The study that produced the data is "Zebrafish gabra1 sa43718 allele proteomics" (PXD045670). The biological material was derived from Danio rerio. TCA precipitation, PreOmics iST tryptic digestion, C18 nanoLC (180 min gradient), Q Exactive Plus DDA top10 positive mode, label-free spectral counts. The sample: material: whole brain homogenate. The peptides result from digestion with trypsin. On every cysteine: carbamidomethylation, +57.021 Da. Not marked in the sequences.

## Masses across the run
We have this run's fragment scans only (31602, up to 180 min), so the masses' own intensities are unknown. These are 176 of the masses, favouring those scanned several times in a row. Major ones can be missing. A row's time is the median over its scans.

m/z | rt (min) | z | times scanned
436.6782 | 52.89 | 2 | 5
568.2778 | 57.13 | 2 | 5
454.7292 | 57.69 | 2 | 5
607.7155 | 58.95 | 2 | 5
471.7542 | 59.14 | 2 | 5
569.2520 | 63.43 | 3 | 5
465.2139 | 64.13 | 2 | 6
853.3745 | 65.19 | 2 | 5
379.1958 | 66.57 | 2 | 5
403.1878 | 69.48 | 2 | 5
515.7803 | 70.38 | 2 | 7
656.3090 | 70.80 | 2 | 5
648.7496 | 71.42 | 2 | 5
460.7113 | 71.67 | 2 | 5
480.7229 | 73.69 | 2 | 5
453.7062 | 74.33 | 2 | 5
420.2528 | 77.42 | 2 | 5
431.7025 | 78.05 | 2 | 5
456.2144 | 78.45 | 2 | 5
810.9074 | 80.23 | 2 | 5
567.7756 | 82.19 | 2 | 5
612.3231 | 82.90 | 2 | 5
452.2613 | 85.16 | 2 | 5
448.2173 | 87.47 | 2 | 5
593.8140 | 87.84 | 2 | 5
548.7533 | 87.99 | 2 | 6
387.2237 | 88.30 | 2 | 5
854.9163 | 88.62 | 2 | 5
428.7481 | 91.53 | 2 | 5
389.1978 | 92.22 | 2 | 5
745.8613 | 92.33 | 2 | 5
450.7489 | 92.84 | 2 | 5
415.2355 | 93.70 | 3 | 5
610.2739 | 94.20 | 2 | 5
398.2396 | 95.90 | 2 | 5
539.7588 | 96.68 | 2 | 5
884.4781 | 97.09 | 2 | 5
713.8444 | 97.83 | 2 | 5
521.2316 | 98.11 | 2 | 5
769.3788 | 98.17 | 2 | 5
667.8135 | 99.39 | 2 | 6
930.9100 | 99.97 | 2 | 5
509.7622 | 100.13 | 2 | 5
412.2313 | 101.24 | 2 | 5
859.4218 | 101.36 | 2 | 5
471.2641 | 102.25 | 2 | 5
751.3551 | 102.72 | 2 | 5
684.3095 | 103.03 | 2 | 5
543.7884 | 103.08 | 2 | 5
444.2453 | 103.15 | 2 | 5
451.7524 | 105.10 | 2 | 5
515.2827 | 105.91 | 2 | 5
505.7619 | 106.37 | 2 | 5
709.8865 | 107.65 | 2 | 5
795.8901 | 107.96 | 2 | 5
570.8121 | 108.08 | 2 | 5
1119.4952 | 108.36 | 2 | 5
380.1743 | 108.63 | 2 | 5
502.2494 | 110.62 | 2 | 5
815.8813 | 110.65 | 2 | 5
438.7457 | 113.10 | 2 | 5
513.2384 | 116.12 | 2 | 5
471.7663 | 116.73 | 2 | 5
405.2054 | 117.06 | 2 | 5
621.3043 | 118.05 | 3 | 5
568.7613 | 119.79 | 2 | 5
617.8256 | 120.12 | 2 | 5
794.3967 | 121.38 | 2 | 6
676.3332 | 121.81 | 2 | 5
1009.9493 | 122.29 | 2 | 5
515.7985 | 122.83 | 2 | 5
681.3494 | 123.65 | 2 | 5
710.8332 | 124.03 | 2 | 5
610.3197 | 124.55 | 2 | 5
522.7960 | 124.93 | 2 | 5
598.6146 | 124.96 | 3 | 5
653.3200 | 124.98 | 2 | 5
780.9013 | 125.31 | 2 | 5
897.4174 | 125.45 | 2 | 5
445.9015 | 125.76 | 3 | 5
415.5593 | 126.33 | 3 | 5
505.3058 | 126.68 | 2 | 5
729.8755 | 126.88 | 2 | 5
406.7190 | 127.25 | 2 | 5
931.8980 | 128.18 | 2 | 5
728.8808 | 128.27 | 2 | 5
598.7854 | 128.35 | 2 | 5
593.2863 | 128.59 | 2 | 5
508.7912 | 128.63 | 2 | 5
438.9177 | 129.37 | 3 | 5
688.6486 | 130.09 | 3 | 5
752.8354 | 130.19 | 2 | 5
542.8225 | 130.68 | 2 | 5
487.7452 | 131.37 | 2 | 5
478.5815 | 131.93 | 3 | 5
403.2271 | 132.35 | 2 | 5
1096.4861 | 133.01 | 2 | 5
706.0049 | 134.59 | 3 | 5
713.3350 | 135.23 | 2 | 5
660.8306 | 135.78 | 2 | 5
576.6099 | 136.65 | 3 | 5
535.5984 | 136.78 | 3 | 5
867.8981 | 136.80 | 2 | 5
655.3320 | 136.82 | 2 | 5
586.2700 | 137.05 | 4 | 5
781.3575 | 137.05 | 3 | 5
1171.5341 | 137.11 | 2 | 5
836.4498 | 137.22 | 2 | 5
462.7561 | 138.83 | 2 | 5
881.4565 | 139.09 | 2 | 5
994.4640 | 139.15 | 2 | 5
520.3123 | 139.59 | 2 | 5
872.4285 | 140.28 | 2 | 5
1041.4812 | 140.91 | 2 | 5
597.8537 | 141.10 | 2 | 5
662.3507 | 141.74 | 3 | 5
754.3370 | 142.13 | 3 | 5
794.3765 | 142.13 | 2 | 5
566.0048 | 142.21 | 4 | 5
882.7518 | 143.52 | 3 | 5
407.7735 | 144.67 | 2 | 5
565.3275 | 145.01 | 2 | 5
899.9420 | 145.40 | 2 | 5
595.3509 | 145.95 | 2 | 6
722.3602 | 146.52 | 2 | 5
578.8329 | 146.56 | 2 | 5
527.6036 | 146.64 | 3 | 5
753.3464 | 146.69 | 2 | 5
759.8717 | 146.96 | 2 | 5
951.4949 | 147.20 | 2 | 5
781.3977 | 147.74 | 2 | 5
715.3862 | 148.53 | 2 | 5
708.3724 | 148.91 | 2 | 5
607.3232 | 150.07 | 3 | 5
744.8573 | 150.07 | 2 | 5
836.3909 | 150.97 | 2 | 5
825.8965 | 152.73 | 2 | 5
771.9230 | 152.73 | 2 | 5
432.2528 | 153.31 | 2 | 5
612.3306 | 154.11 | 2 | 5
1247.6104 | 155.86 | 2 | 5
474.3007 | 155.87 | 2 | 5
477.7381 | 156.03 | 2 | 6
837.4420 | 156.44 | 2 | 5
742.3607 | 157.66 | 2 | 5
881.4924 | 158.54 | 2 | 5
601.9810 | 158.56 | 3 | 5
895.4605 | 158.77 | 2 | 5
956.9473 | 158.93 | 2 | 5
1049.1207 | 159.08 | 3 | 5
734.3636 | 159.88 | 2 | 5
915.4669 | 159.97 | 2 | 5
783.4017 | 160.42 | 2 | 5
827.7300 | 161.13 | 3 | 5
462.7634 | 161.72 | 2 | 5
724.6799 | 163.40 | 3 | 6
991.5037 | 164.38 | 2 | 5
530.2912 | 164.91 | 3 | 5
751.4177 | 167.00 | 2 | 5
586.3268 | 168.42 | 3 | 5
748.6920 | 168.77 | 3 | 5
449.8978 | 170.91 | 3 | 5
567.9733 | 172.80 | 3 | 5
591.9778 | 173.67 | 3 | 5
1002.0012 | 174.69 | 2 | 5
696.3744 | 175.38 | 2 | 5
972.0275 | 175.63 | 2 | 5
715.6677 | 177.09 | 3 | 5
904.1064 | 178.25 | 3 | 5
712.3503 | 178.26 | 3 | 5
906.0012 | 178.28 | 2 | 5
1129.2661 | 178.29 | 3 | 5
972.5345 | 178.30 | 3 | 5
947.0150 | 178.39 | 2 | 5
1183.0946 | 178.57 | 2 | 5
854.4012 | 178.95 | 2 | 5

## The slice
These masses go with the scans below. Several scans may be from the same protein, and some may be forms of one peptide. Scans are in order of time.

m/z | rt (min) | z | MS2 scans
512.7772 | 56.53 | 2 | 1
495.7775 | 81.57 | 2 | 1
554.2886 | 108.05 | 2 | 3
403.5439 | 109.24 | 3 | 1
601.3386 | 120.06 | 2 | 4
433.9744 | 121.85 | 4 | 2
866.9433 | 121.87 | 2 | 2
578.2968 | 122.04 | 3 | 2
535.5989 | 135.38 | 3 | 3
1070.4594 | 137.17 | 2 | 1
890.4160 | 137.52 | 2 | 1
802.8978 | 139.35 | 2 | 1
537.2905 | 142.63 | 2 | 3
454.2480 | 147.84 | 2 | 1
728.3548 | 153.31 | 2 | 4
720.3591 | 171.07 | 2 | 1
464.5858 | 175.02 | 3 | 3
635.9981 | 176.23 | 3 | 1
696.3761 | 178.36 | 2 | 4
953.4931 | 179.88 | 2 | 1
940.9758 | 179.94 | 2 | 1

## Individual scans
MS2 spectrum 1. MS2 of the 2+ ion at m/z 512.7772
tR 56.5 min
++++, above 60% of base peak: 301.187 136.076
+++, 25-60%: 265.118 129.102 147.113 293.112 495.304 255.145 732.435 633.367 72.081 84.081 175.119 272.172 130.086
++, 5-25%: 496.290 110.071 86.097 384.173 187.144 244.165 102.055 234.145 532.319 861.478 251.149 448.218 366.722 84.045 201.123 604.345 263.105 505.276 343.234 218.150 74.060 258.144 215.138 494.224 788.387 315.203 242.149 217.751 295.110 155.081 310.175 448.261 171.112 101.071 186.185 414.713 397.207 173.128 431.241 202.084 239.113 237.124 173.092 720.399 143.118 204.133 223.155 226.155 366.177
First choice: YEVTTQRK
ID confidence: 99%
Source protein: Troponin T type 3b (Skeletal, fast) isoform X1 (tnnt3b, A0AB32TUE0)
Interpreted peaks: 147.11 [y1]; 532.32 [y4]; 633.37 [y5]; 732.44 [y6]; 366.72 [y6++]; 861.48 [y7]; 431.24 [y7++]; 293.11 [b2]; 129.10 [y1-H2O]; 130.09 [y1-NH3]; 265.12 [a2]; 72.08 [Imm-V]; 74.06 [Imm-T]; 84.05 [Imm-E-H2O]; 84.08 [Imm-K-NH3]; 101.07 [Imm-Q]; 102.06 [Imm-E]; 136.08 [Imm-Y]

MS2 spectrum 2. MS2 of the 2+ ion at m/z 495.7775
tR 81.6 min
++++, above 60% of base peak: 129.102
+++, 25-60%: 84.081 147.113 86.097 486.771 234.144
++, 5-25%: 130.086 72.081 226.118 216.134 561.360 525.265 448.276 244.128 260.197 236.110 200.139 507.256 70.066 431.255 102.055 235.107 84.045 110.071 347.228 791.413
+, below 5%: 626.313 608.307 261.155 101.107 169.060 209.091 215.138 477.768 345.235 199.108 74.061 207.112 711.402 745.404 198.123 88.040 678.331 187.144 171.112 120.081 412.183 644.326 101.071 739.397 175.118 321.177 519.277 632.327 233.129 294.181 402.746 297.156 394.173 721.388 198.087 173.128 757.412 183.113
First choice: EGDKLTLSK
ID confidence: 99%
Source protein: Protein S100 (icn2, A3FKT8)
Interpreted peaks: 147.11 [y1]; 234.14 [y2]; 347.23 [y3]; 448.28 [y4]; 561.36 [y5]; 345.24 [y6++]; 402.75 [y7++]; 431.26 [y8++]; 644.33 [b6]; 757.41 [b7]; 129.10 [y1-H2O]; 130.09 [y1-NH3]; 216.13 [y2-H2O]; 169.06 [b2-H2O]; 412.18 [b4-H2O]; 525.27 [b5-H2O]; 626.31 [b6-H2O]; 739.40 [b7-H2O]; 102.06 [a1]; 486.77 [p-H2O++]; 187.14 [internal LT-CO]; 215.14 [internal LT]; 244.13 [internal DK]; 74.06 [Imm-T]; 84.05 [Imm-E-H2O]; 84.08 [Imm-K-NH3]; 86.10 [Imm-L/I]; 88.04 [Imm-D]; 101.11 [Imm-K]

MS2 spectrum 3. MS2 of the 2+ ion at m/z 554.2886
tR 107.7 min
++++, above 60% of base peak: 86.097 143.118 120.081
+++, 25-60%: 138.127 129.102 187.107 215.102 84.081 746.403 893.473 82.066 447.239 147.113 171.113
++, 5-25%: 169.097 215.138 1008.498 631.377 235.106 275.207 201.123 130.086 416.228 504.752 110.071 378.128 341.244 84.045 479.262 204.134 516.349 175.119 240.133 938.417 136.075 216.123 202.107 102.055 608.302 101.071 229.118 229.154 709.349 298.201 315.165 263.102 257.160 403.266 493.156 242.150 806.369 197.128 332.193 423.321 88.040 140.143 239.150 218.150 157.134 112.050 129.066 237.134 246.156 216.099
First choice: VDFDDIQKK
ID confidence: 99%
Source protein: Troponin T type 3b (Skeletal, fast) isoform X1 (tnnt3b, A0AB32TUE0)
Interpreted peaks: 147.11 [y1]; 275.21 [y2]; 403.27 [y3]; 516.35 [y4]; 631.38 [y5]; 746.40 [y6]; 893.47 [y7]; 447.24 [y7++]; 1008.50 [y8]; 504.75 [y8++]; 215.10 [b2]; 129.10 [y1-H2O]; 130.09 [y1-NH3]; 187.11 [a2]; 378.13 [internal DFD]; 493.16 [internal DFDD]; 84.05 [Imm-Q-NH3]; 84.08 [Imm-K-NH3]; 86.10 [Imm-L/I]; 88.04 [Imm-D]; 101.07 [Imm-Q]; 120.08 [Imm-F]

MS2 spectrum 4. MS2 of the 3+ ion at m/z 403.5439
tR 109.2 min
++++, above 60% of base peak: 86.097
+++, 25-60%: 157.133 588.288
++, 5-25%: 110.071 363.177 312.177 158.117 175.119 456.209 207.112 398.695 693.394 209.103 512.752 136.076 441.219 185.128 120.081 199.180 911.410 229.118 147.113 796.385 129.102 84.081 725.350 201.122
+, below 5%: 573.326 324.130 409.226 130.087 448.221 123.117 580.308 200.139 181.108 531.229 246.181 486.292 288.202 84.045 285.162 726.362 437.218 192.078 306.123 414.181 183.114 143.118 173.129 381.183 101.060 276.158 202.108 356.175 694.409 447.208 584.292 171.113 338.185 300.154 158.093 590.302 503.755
First choice: ALIDAHFEHR
ID confidence: 99%
Source protein: Troponin T type 3b (Skeletal, fast) isoform X1 (tnnt3b, A0AB32TUE0)
Interpreted peaks: 175.12 [y1]; 312.18 [y2]; 441.22 [y3]; 588.29 [y4]; 725.35 [y5]; 363.18 [y5++]; 796.39 [y6]; 398.70 [y6++]; 911.41 [y7]; 456.21 [y7++]; 512.75 [y8++]; 185.13 [b2]; 158.09 [y1-NH3]; 447.21 [y7-H2O++]; 157.13 [a2]; 181.11 [internal AH-CO]; 201.12 [internal ID-CO]; 209.10 [internal AH]; 229.12 [internal ID]; 300.15 [internal IDA]; 324.13 [internal DAH]; 84.05 [Imm-E-H2O]; 86.10 [Imm-L/I]; 110.07 [Imm-H]; 120.08 [Imm-F]

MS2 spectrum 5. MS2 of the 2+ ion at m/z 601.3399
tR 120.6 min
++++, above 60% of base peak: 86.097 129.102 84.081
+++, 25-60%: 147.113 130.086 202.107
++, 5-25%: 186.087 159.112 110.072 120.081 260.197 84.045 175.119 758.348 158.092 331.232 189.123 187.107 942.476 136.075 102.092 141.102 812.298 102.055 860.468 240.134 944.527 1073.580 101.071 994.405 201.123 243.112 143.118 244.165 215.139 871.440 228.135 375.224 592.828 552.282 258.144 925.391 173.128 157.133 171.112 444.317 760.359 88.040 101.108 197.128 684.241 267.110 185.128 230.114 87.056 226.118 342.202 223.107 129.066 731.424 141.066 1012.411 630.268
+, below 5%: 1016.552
First choice: KEEEELIALK
ID confidence: 99%
Source protein: Troponin T type 3b (Skeletal, fast) isoform X1 (tnnt3b, A0AB32TUE0)
Interpreted peaks: 147.11 [y1]; 260.20 [y2]; 331.23 [y3]; 444.32 [y4]; 944.53 [y8]; 1073.58 [y9]; 258.14 [b2]; 758.35 [b6]; 871.44 [b7]; 942.48 [b8]; 129.10 [y1-H2O]; 130.09 [y1-NH3]; 240.13 [b2-H2O]; 101.11 [a1]; 592.83 [p-NH3++]; 84.05 [Imm-E-H2O]; 84.08 [Imm-K-NH3]; 86.10 [Imm-L/I]; 102.06 [Imm-E]

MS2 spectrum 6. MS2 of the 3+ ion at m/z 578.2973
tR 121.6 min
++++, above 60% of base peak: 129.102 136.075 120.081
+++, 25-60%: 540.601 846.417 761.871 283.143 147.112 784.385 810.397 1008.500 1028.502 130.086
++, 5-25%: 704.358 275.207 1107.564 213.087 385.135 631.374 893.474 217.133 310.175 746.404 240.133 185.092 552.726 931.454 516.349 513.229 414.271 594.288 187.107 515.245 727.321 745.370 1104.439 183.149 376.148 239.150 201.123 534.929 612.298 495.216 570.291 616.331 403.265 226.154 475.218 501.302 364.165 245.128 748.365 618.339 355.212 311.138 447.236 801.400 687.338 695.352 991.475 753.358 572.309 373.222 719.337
Compared with scan 3, the neutral mass is about 625.31 Da heavier. Recurring here: scan 3's y2, y3, y4, y5, y6, y7, y7++ and y8.
First choice: IPDGDKVDFDDIQKK
ID confidence: 99%
Source protein: Troponin T type 3b (Skeletal, fast) isoform X1 (tnnt3b, A0AB32TUE0)
Interpreted peaks: 147.11 [y1]; 275.21 [y2]; 403.27 [y3]; 516.35 [y4]; 631.37 [y5]; 746.40 [y6]; 893.47 [y7]; 447.24 [y7++]; 1008.50 [y8]; 1107.56 [y9]; 618.34 [y10++]; 704.36 [y12++]; 761.87 [y13++]; 810.40 [y14++]; 540.60 [y14+++]; 129.10 [y1-H2O]; 130.09 [y1-NH3]; 991.48 [y8-NH3]; 695.35 [y12-H2O++]; 753.36 [y13-NH3++]; 801.40 [y14-H2O++]; 183.15 [a2]; 385.14 [internal PDGD]; 513.23 [internal PDGDK]; 612.30 [internal PDGDKV]; 120.08 [Imm-F]
Probably co-isolated: FYTEDSPGLK/2 at m/z 578.78, with 311.14 [b2]; 414.27 [y4]; 501.30 [y5]; 616.33 [y6]; 745.37 [y7]; 846.42 [y8]

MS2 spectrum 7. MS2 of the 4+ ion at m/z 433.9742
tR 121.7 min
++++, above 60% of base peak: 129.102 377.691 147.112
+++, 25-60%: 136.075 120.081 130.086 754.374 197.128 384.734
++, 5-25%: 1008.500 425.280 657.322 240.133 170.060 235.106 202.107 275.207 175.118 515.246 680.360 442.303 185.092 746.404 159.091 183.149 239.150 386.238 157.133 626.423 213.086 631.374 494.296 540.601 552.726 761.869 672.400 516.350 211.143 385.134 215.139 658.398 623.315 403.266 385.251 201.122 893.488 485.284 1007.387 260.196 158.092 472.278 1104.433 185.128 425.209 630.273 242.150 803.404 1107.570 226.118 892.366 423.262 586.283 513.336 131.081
The same neutral mass as scan 6, at another charge and at about the same time. Recurring here: that scan's y3, y4, y5, y6, y8, y9, y13++ and y14+++.
First choice: IPDGDKVDFDDIQKK
ID confidence: 99%
Source protein: Troponin T type 3b (Skeletal, fast) isoform X1 (tnnt3b, A0AB32TUE0)
Interpreted peaks: 147.11 [y1]; 275.21 [y2]; 403.27 [y3]; 516.35 [y4]; 631.37 [y5]; 746.40 [y6]; 1008.50 [y8]; 1107.57 [y9]; 761.87 [y13++]; 540.60 [y14+++]; 211.14 [b2]; 129.10 [y1-H2O]; 130.09 [y1-NH3]; 386.24 [y3-NH3]; 183.15 [a2]; 385.13 [internal PDGD]; 120.08 [Imm-F]

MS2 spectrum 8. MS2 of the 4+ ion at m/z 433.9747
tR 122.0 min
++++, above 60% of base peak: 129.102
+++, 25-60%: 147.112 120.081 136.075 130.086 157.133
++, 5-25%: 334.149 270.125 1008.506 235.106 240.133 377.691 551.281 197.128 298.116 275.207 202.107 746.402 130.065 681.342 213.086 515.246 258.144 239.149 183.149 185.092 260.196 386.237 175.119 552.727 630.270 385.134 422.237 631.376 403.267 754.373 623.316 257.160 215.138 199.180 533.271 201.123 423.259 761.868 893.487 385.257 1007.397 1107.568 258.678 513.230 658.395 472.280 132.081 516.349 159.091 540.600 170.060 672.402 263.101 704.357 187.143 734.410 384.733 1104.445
Same neutral mass as scan 6, at another charge and at about the same time. Shared peaks include scan 6's y4, y5, y6, y8, y9, y12++, y13++ and y14+++.
First choice: IPDGDKVDFDDIQKK
ID confidence: 99%
Source protein: Troponin T type 3b (Skeletal, fast) isoform X1 (tnnt3b, A0AB32TUE0)
Interpreted peaks: 147.11 [y1]; 275.21 [y2]; 403.27 [y3]; 516.35 [y4]; 258.68 [y4++]; 631.38 [y5]; 746.40 [y6]; 1008.51 [y8]; 1107.57 [y9]; 704.36 [y12++]; 761.87 [y13++]; 540.60 [y14+++]; 129.10 [y1-H2O]; 130.09 [y1-NH3]; 385.26 [y3-H2O]; 386.24 [y3-NH3]; 183.15 [a2]; 385.13 [internal PDGD]; 513.23 [internal PDGDK]; 120.08 [Imm-F]

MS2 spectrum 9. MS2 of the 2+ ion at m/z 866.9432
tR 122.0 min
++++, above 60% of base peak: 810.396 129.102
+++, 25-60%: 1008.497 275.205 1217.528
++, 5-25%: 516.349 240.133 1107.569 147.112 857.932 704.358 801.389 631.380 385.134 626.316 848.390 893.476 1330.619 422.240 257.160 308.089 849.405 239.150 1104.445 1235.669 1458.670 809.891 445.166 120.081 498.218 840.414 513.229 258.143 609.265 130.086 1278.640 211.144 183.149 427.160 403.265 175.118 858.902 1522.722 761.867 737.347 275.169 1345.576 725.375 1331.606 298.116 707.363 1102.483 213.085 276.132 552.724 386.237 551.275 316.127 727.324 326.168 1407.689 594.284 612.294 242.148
Same neutral mass as scan 6, in a different charge state and at about the same time. Shared peaks include that scan's y4, y5, y7, y8, y9, y12++, y13++ and y14++.
First choice: IPDGDKVDFDDIQKK
ID confidence: 99%
Source protein: Troponin T type 3b (Skeletal, fast) isoform X1 (tnnt3b, A0AB32TUE0)
Interpreted peaks: 147.11 [y1]; 275.21 [y2]; 403.27 [y3]; 516.35 [y4]; 631.38 [y5]; 893.48 [y7]; 1008.50 [y8]; 1107.57 [y9]; 1235.67 [y10]; 1407.69 [y12]; 704.36 [y12++]; 1522.72 [y13]; 761.87 [y13++]; 810.40 [y14++]; 211.14 [b2]; 326.17 [b3]; 498.22 [b5]; 626.32 [b6]; 725.38 [b7]; 840.41 [b8]; 1217.53 [b11]; 609.27 [b11++]; 1330.62 [b12]; 1458.67 [b13]; 129.10 [y1-H2O]; 130.09 [y1-NH3]; 386.24 [y3-NH3]; 801.39 [y14-H2O++]; 707.36 [b7-H2O]; 183.15 [a2]; 857.93 [p-H2O++]; 213.09 [internal PD]; 242.15 [internal IQ]; 257.16 [internal QK]; 385.13 [internal PDGD]; 513.23 [internal PDGDK]; 612.29 [internal PDGDKV]; 120.08 [Imm-F]

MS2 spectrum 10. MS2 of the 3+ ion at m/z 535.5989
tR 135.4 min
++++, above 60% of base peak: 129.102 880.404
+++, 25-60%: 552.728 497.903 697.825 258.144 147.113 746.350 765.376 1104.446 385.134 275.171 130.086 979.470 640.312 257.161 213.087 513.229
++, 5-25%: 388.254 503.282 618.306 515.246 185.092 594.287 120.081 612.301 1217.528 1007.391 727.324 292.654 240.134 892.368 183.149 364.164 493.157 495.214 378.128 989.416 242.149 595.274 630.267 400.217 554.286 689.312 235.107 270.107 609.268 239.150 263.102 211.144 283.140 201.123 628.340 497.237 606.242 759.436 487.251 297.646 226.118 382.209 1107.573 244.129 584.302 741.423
Relative to scan 7, this peptide measures about 128.09 Da lighter. Recurring here: scan 7's b2 and y1. Shifted by that mass: scan 7's y3 to 275.17 (y2 here), y4 to 388.25 (y3 here), y5 to 503.28 (y4 here), y6 to 618.31 (y5 here), y8 to 880.40 (y7 here).
First choice: IPDGDKVDFDDIQK
ID confidence: 99%
Source protein: Troponin T type 3b (Skeletal, fast) isoform X1 (tnnt3b, A0AB32TUE0)
Interpreted peaks: 147.11 [y1]; 275.17 [y2]; 388.25 [y3]; 503.28 [y4]; 618.31 [y5]; 765.38 [y6]; 880.40 [y7]; 979.47 [y8]; 1107.57 [y9]; 554.29 [y9++]; 640.31 [y11++]; 697.83 [y12++]; 746.35 [y13++]; 497.90 [y13+++]; 211.14 [b2]; 1217.53 [b11]; 609.27 [b11++]; 129.10 [y1-H2O]; 130.09 [y1-NH3]; 257.16 [y2-H2O]; 258.14 [y2-NH3]; 689.31 [y12-NH3++]; 183.15 [a2]; 185.09 [internal PD-CO]; 213.09 [internal PD]; 235.11 [internal DF-CO]; 242.15 [internal IQ]; 244.13 [internal DK]; 263.10 [internal DF]; 270.11 [internal PDG]; 378.13 [internal DFD]; 385.13 [internal PDGD]; 400.22 [internal GDKV]; 493.16 [internal DFDD]; 513.23 [internal PDGDK]; 612.30 [internal PDGDKV]; 120.08 [Imm-F]

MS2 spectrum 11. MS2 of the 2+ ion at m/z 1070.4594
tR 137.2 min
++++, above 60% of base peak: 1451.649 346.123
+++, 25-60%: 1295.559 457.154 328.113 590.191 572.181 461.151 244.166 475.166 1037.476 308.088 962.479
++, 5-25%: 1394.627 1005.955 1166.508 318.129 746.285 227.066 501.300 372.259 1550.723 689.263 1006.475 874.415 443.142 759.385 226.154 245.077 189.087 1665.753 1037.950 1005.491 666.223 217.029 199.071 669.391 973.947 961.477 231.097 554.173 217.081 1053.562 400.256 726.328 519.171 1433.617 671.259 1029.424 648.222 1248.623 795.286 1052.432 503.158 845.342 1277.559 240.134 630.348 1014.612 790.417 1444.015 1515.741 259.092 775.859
First choice: [Acetyl]-SDTEDVGVEEYDEEEKPK
ID confidence: 99%
Source protein: a variant or close relative of Troponin T type 3b (Skeletal, fast) isoform X1 (tnnt3b, A0AB32TUE0)
Interpreted peaks: 244.17 [y2]; 372.26 [y3]; 501.30 [y4]; 630.35 [y5]; 759.39 [y6]; 874.42 [y7]; 1037.48 [y8]; 1166.51 [y9]; 1295.56 [y10]; 1394.63 [y11]; 1451.65 [y12]; 726.33 [y12++]; 1550.72 [y13]; 775.86 [y13++]; 1665.75 [y14]; 245.08 [b2]; 346.12 [b3]; 475.17 [b4]; 590.19 [b5]; 689.26 [b6]; 746.29 [b7]; 845.34 [b8]; 226.15 [y2-H2O]; 1277.56 [y10-H2O]; 1433.62 [y12-H2O]; 227.07 [b2-H2O]; 328.11 [b3-H2O]; 457.15 [b4-H2O]; 572.18 [b5-H2O]; 671.26 [b6-H2O]; 217.08 [a2]; 318.13 [a3]; 231.10 [internal TE]; 259.09 [internal EE]; 461.15 [internal DTED]; 503.16 [internal DEEE]

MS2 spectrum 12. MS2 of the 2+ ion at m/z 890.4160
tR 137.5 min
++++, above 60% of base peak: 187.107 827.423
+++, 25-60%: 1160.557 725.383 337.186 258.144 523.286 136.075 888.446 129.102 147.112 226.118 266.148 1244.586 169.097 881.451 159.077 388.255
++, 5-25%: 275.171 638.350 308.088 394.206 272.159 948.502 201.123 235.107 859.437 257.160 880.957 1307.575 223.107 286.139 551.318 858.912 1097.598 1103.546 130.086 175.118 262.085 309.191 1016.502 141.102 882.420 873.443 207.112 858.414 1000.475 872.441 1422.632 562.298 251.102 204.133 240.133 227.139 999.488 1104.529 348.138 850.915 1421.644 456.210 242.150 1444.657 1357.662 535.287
First choice: SALSNM[Oxidation]GSQYSSYLQK
ID confidence: 99%
Source protein: Troponin T type 3b (Skeletal, fast) isoform X1 (tnnt3b, A0AB32TUE0)
Interpreted peaks: 147.11 [y1]; 275.17 [y2]; 388.26 [y3]; 551.32 [y4]; 638.35 [y5]; 725.38 [y6]; 888.45 [y7]; 1016.50 [y8]; 1103.55 [y9]; 1160.56 [y10]; 1421.64 [y12]; 159.08 [b2]; 272.16 [b3]; 129.10 [y1-H2O]; 130.09 [y1-NH3]; 257.16 [y2-H2O]; 258.14 [y2-NH3]; 456.21 [b5-NH3]; 858.41 [p-CH4SO++]; 136.08 [Imm-Y]; 858.91 [p-CH4SO++ isotope]

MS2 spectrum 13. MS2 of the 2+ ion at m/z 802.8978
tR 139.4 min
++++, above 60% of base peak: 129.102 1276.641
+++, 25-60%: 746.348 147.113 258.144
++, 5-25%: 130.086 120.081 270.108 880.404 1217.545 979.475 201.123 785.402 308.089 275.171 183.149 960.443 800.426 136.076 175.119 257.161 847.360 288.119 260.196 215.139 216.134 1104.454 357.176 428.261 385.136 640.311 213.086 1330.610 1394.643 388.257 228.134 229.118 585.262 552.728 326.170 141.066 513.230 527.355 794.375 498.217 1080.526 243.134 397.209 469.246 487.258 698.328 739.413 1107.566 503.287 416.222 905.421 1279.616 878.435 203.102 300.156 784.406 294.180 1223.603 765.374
The same neutral mass as scan 10, in a different charge state, but 4 min later. The peaks in common include that scan's y3, y4, y6, y7, y8, y9, y11++ and y13++.
First choice: IPDGDKVDFDDIQK
ID confidence: 99%
Source protein: Troponin T type 3b (Skeletal, fast) isoform X1 (tnnt3b, A0AB32TUE0)
Interpreted peaks: 147.11 [y1]; 275.17 [y2]; 388.26 [y3]; 503.29 [y4]; 765.37 [y6]; 880.40 [y7]; 979.48 [y8]; 1107.57 [y9]; 1279.62 [y11]; 640.31 [y11++]; 1394.64 [y12]; 746.35 [y13++]; 326.17 [b3]; 498.22 [b5]; 1217.55 [b11]; 1330.61 [b12]; 129.10 [y1-H2O]; 130.09 [y1-NH3]; 257.16 [y2-H2O]; 258.14 [y2-NH3]; 183.15 [a2]; 794.38 [p-NH3++]; 270.11 [internal PDG]; 357.18 [internal DIQ]; 385.14 [internal PDGD]; 513.23 [internal PDGDK]; 120.08 [Imm-F]

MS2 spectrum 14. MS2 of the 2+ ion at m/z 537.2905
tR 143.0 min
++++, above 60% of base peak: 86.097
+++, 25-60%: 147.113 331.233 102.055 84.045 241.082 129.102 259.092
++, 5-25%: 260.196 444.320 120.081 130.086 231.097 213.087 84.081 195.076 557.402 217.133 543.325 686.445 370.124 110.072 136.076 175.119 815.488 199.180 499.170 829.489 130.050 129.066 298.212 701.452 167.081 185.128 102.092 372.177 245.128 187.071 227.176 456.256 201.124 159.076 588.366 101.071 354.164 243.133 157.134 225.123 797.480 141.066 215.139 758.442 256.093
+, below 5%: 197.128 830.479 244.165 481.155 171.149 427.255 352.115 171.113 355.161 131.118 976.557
Compared with scan 5, the neutral mass is about 128.10 Da lighter. The peaks in common include that scan's y1, y2, y3 and y4.
First choice: EEEELIALK
ID confidence: 99%
Source protein: Troponin T type 3b (Skeletal, fast) isoform X1 (tnnt3b, A0AB32TUE0)
Interpreted peaks: 147.11 [y1]; 260.20 [y2]; 331.23 [y3]; 444.32 [y4]; 557.40 [y5]; 686.45 [y6]; 815.49 [y7]; 259.09 [b2]; 129.10 [y1-H2O]; 130.09 [y1-NH3]; 797.48 [y7-H2O]; 241.08 [b2-H2O]; 370.12 [b3-H2O]; 499.17 [b4-H2O]; 102.06 [a1]; 231.10 [a2]; 157.13 [internal IA-CO]; 185.13 [internal IA]; 199.18 [internal LI-CO]; 215.14 [internal EL-CO]; 225.12 [internal EL-H2O]; 227.18 [internal LI]; 243.13 [internal EL]; 298.21 [internal LIA]; 354.16 [internal EEL-H2O]; 372.18 [internal EEL]; 427.26 [internal ELIA]; 84.05 [Imm-E-H2O]; 84.08 [Imm-K-NH3]; 86.10 [Imm-L/I]

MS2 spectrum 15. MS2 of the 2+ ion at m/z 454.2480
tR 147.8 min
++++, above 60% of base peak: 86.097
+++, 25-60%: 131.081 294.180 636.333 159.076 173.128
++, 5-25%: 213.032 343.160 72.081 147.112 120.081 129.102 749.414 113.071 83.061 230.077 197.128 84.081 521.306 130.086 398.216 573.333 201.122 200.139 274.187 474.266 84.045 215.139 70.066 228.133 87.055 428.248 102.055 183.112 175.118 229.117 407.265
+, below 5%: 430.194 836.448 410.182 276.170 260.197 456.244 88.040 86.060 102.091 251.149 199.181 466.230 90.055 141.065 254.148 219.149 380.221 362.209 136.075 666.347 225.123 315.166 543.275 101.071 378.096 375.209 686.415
First choice: ASLDNIFK
ID confidence: 99%
Source protein: Protein S100 (icn2, A3FKT8)
Interpreted peaks: 147.11 [y1]; 294.18 [y2]; 407.27 [y3]; 521.31 [y4]; 636.33 [y5]; 749.41 [y6]; 375.21 [y6++]; 836.45 [y7]; 159.08 [b2]; 129.10 [y1-H2O]; 130.09 [y1-NH3]; 276.17 [y2-H2O]; 141.07 [b2-H2O]; 254.15 [b3-H2O]; 131.08 [a2]; 173.13 [internal SL-CO]; 183.11 [internal SL-H2O]; 201.12 [internal SL]; 229.12 [internal LD]; 230.08 [internal DN]; 430.19 [internal SLDN]; 456.24 [internal LDNI]; 84.08 [Imm-K-NH3]; 86.10 [Imm-L/I]; 87.06 [Imm-N]; 88.04 [Imm-D]; 120.08 [Imm-F]
Probably co-isolated: NLDM[Oxidation]DAIVAEVR/3 at m/z 454.56, with 175.12 [y1]; 228.13 [b2]; 274.19 [y2]; 343.16 [b3]; 474.27 [y4]; 573.33 [y5]; 686.42 [y6]

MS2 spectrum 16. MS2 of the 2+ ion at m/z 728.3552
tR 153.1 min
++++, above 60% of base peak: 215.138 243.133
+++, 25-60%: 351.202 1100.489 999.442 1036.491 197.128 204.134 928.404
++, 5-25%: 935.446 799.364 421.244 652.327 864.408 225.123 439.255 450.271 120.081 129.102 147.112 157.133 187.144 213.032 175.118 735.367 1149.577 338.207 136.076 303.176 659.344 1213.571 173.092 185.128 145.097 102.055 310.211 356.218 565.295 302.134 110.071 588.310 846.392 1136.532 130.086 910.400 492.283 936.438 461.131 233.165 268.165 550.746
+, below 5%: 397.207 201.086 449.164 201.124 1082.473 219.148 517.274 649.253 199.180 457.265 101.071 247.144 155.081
First choice: ELLTAEM[Oxidation]SDVFGK
ID confidence: 99%
Source protein: Protein S100 (icn2, A3FKT8)
Interpreted peaks: 147.11 [y1]; 204.13 [y2]; 351.20 [y3]; 450.27 [y4]; 565.30 [y5]; 652.33 [y6]; 799.36 [y7]; 928.40 [y8]; 999.44 [y9]; 1100.49 [y10]; 550.75 [y10++]; 1213.57 [y11]; 243.13 [b2]; 356.22 [b3]; 457.27 [b4]; 129.10 [y1-H2O]; 130.09 [y1-NH3]; 735.37 [y7-CH4SO]; 864.41 [y8-CH4SO]; 910.40 [y8-H2O]; 935.45 [y9-CH4SO]; 1036.49 [y10-CH4SO]; 1082.47 [y10-H2O]; 1149.58 [y11-CH4SO]; 225.12 [b2-H2O]; 338.21 [b3-H2O]; 439.26 [b4-H2O]; 102.06 [a1]; 215.14 [a2]; 145.10 [internal TA-CO]; 155.08 [internal TA-H2O]; 173.09 [internal TA]; 201.09 [internal AE]; 219.15 [internal VF-CO]; 247.14 [internal VF]; 302.13 [internal TAE]; 120.08 [Imm-F]

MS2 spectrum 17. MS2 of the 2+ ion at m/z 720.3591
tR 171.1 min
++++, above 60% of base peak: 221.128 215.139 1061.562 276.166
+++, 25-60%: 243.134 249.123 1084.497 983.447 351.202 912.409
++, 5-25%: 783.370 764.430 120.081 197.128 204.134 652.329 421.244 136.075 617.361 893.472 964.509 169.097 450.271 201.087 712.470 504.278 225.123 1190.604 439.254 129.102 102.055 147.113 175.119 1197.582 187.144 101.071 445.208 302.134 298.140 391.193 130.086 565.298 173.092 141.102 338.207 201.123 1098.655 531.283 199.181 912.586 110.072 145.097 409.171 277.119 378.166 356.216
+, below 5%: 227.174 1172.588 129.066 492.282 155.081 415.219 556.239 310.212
Against scan 16, the neutral mass is about 15.99 Da lighter. Recurring here: that scan's b2, b3, y1, y2, y3, y4, y5 and y6. Shifted by that mass: that scan's y7 to 783.37, y8 to 912.41, y9 to 983.45, y10 to 1084.50, y11 to 1197.58.
First choice: ELLTAEMSDVFGK
ID confidence: 99%
Source protein: Protein S100 (icn2, A3FKT8)
Interpreted peaks: 147.11 [y1]; 204.13 [y2]; 351.20 [y3]; 450.27 [y4]; 565.30 [y5]; 652.33 [y6]; 783.37 [y7]; 912.41 [y8]; 983.45 [y9]; 1084.50 [y10]; 1197.58 [y11]; 243.13 [b2]; 356.22 [b3]; 129.10 [y1-H2O]; 130.09 [y1-NH3]; 225.12 [b2-H2O]; 338.21 [b3-H2O]; 439.25 [b4-H2O]; 102.06 [a1]; 215.14 [a2]; 145.10 [internal TA-CO]; 155.08 [internal TA-H2O]; 173.09 [internal TA]; 199.18 [internal LL-CO]; 201.09 [internal AE]; 227.17 [internal LL]; 302.13 [internal TAE]; 415.22 [internal LTAE]; 120.08 [Imm-F]

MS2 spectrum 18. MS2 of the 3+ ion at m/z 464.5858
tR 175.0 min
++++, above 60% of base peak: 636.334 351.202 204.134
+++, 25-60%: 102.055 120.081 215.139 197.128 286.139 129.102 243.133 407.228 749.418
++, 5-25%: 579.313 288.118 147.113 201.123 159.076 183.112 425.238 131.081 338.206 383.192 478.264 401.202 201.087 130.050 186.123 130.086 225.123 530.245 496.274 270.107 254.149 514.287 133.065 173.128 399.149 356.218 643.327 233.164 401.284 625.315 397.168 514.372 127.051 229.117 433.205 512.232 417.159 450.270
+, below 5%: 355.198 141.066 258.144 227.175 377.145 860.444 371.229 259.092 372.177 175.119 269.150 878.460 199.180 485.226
First choice: ELLSAELGDIFGK
ID confidence: 99%
Source protein: a variant or close relative of Protein S100 (icn2, A3FKT8)
Interpreted peaks: 147.11 [y1]; 204.13 [y2]; 351.20 [y3]; 579.31 [y5]; 636.33 [y6]; 749.42 [y7]; 878.46 [y8]; 243.13 [b2]; 356.22 [b3]; 514.29 [b5]; 643.33 [b6]; 129.10 [y1-H2O]; 130.09 [y1-NH3]; 186.12 [y2-H2O]; 860.44 [y8-H2O]; 225.12 [b2-H2O]; 338.21 [b3-H2O]; 425.24 [b4-H2O]; 496.27 [b5-H2O]; 625.32 [b6-H2O]; 102.06 [a1]; 215.14 [a2]; 131.08 [internal SA-CO]; 141.07 [internal SA-H2O]; 159.08 [internal SA]; 173.13 [internal LS-CO]; 183.11 [internal LS-H2O]; 199.18 [internal LL-CO]; 201.09 [internal AE]; 201.12 [internal LS]; 227.18 [internal LL]; 229.12 [internal DI]; 270.11 [internal SAE-H2O]; 286.14 [internal LGD]; 288.12 [internal SAE]; 401.20 [internal LSAE]; 433.21 [internal GDIF]; 120.08 [Imm-F]

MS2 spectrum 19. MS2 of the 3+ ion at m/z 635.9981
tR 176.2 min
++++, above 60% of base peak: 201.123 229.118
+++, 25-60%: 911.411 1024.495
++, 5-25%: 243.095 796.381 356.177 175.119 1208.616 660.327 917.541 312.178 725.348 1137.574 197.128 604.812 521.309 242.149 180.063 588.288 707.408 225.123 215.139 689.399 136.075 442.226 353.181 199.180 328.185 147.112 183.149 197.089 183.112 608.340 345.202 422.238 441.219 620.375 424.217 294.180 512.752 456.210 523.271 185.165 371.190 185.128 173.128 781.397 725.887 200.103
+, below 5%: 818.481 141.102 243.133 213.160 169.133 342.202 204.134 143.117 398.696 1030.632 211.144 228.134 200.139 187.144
Against scan 4, the neutral mass is about 697.36 Da heavier. Shared peaks include that scan's y3, y4, y5, y6, y6++, y7, y7++ and y8++.
First choice: DLVELQALIDAHFEHR
ID confidence: 99%
Source protein: Troponin T type 3b (Skeletal, fast) isoform X1 (tnnt3b, A0AB32TUE0)
Interpreted peaks: 175.12 [y1]; 312.18 [y2]; 441.22 [y3]; 588.29 [y4]; 725.35 [y5]; 796.38 [y6]; 398.70 [y6++]; 911.41 [y7]; 456.21 [y7++]; 1024.50 [y8]; 512.75 [y8++]; 1137.57 [y9]; 1208.62 [y10]; 604.81 [y10++]; 229.12 [b2]; 328.19 [b3]; 660.33 [y11-NH3++]; 781.40 [y13-NH3++]; 201.12 [a2]; 185.13 [internal AL]; 185.17 [internal LV-CO]; 200.10 [internal QA]; 213.16 [internal LV]; 215.14 [internal EL-CO]; 225.12 [internal EL-H2O]; 242.15 [internal LQ]; 243.13 [internal EL]; 342.20 [internal LVE]; 353.18 [internal ELQ-H2O]; 371.19 [internal ELQ]; 442.23 [internal ELQA]

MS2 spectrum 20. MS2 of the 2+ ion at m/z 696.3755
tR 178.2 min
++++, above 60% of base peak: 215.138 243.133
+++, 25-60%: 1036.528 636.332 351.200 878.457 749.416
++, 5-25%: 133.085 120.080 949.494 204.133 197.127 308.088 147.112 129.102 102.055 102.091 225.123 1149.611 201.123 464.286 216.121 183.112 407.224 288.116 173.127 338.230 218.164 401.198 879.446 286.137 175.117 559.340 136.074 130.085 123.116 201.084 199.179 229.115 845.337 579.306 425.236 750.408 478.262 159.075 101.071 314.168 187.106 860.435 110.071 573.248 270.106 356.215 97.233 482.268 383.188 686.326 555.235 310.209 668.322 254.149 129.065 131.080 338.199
The same neutral mass as scan 18, at another charge, but 3 min later. The peaks in common include scan 18's b3, y1, y2, y3, y5, y6, y7 and y8.
First choice: ELLSAELGDIFGK
ID confidence: 99%
Source protein: a variant or close relative of Protein S100 (icn2, A3FKT8)
Interpreted peaks: 147.11 [y1]; 204.13 [y2]; 351.20 [y3]; 464.29 [y4]; 579.31 [y5]; 636.33 [y6]; 749.42 [y7]; 878.46 [y8]; 949.49 [y9]; 1036.53 [y10]; 1149.61 [y11]; 243.13 [b2]; 356.22 [b3]; 129.10 [y1-H2O]; 130.09 [y1-NH3]; 187.11 [y2-NH3]; 225.12 [b2-H2O]; 425.24 [b4-H2O]; 102.06 [a1]; 215.14 [a2]; 131.08 [internal SA-CO]; 159.08 [internal SA]; 173.13 [internal LS-CO]; 183.11 [internal LS-H2O]; 201.08 [internal AE]; 201.12 [internal LS]; 229.12 [internal DI]; 270.11 [internal SAE-H2O]; 286.14 [internal LGD]; 288.12 [internal SAE]; 314.17 [internal AEL]; 401.20 [internal LSAE]; 120.08 [Imm-F]

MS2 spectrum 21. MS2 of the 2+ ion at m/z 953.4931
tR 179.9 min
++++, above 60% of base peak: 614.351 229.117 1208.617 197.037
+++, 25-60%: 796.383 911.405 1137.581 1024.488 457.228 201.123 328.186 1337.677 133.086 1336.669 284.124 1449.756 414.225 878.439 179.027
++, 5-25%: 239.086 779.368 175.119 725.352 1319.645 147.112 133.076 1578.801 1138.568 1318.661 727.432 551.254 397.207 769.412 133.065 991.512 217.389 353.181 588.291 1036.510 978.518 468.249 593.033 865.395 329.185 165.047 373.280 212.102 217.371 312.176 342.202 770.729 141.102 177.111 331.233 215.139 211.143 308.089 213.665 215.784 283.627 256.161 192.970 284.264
The same neutral mass as scan 19, at another charge, but 4 min later. Recurring here: that scan's y2, y4, y5, y6, y7, y8, y9 and y10.
First choice: DLVELQALIDAHFEHR
ID confidence: 99%
Source protein: Troponin T type 3b (Skeletal, fast) isoform X1 (tnnt3b, A0AB32TUE0)
Interpreted peaks: 175.12 [y1]; 312.18 [y2]; 588.29 [y4]; 725.35 [y5]; 796.38 [y6]; 911.41 [y7]; 1024.49 [y8]; 1137.58 [y9]; 1208.62 [y10]; 1336.67 [y11]; 1449.76 [y12]; 1578.80 [y13]; 229.12 [b2]; 328.19 [b3]; 457.23 [b4]; 769.41 [b7]; 779.37 [y6-NH3]; 1318.66 [y11-H2O]; 1319.65 [y11-NH3]; 201.12 [a2]; 342.20 [internal LVE]; 1337.68 [y11 isotope]

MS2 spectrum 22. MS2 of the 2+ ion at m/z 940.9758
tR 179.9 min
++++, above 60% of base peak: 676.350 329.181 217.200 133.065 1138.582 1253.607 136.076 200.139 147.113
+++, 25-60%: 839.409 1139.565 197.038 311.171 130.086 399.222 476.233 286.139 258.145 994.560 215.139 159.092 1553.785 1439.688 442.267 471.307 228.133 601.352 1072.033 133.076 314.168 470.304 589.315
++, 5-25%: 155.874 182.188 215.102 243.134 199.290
First choice: AKELWDWLYSLEAEK
ID confidence: 99%
Source protein: Troponin T type 3b (Skeletal, fast) isoform X1 (tnnt3b, A0AB32TUE0)
Interpreted peaks: 147.11 [y1]; 476.23 [y4]; 589.32 [y5]; 676.35 [y6]; 839.41 [y7]; 1138.58 [y9]; 1253.61 [y10]; 1439.69 [y11]; 200.14 [b2]; 329.18 [b3]; 442.27 [b4]; 130.09 [y1-NH3]; 258.15 [y2-H2O]; 311.17 [b3-H2O]; 215.14 [internal EL-CO]; 243.13 [internal EL]; 136.08 [Imm-Y]; 159.09 [Imm-W]

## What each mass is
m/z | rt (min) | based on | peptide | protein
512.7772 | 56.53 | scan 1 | YEVTTQRK | tnnt3b
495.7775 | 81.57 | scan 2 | EGDKLTLSK | icn2
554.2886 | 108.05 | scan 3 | VDFDDIQKK | tnnt3b
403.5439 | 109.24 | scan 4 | ALIDAHFEHR | tnnt3b
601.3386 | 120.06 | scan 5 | KEEEELIALK | tnnt3b
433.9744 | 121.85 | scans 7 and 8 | IPDGDKVDFDDIQKK | tnnt3b
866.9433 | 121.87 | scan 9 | IPDGDKVDFDDIQKK | tnnt3b
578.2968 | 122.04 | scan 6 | IPDGDKVDFDDIQKK | tnnt3b
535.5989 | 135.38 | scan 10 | IPDGDKVDFDDIQK | tnnt3b
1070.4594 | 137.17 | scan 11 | [Acetyl]-SDTEDVGVEEYDEEEKPK | a variant or close relative of tnnt3b
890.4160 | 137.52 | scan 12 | SALSNM[Oxidation]GSQYSSYLQK | tnnt3b
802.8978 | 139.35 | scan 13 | IPDGDKVDFDDIQK | tnnt3b
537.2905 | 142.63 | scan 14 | EEEELIALK | tnnt3b
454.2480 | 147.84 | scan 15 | ASLDNIFK | icn2
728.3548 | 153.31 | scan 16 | ELLTAEM[Oxidation]SDVFGK | icn2
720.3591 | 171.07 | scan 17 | ELLTAEMSDVFGK | icn2
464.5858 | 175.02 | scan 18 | ELLSAELGDIFGK | a variant or close relative of icn2
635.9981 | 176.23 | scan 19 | DLVELQALIDAHFEHR | tnnt3b
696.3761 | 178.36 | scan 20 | ELLSAELGDIFGK | a variant or close relative of icn2
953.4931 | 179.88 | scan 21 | DLVELQALIDAHFEHR | tnnt3b
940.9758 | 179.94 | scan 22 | AKELWDWLYSLEAEK | tnnt3b

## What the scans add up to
- Scans 1, 3, 4, 5, 6, 7, 8, 9, 10, 11, 12, 13, 14, 19, 21 and 22: 11 peptides of Troponin T type 3b (Skeletal, fast) isoform X1 (tnnt3b, A0AB32TUE0) or of its close relatives.
- Scans 2, 15, 16, 17, 18 and 20: 4 peptides of Protein S100 (icn2, A3FKT8) or of its close relatives.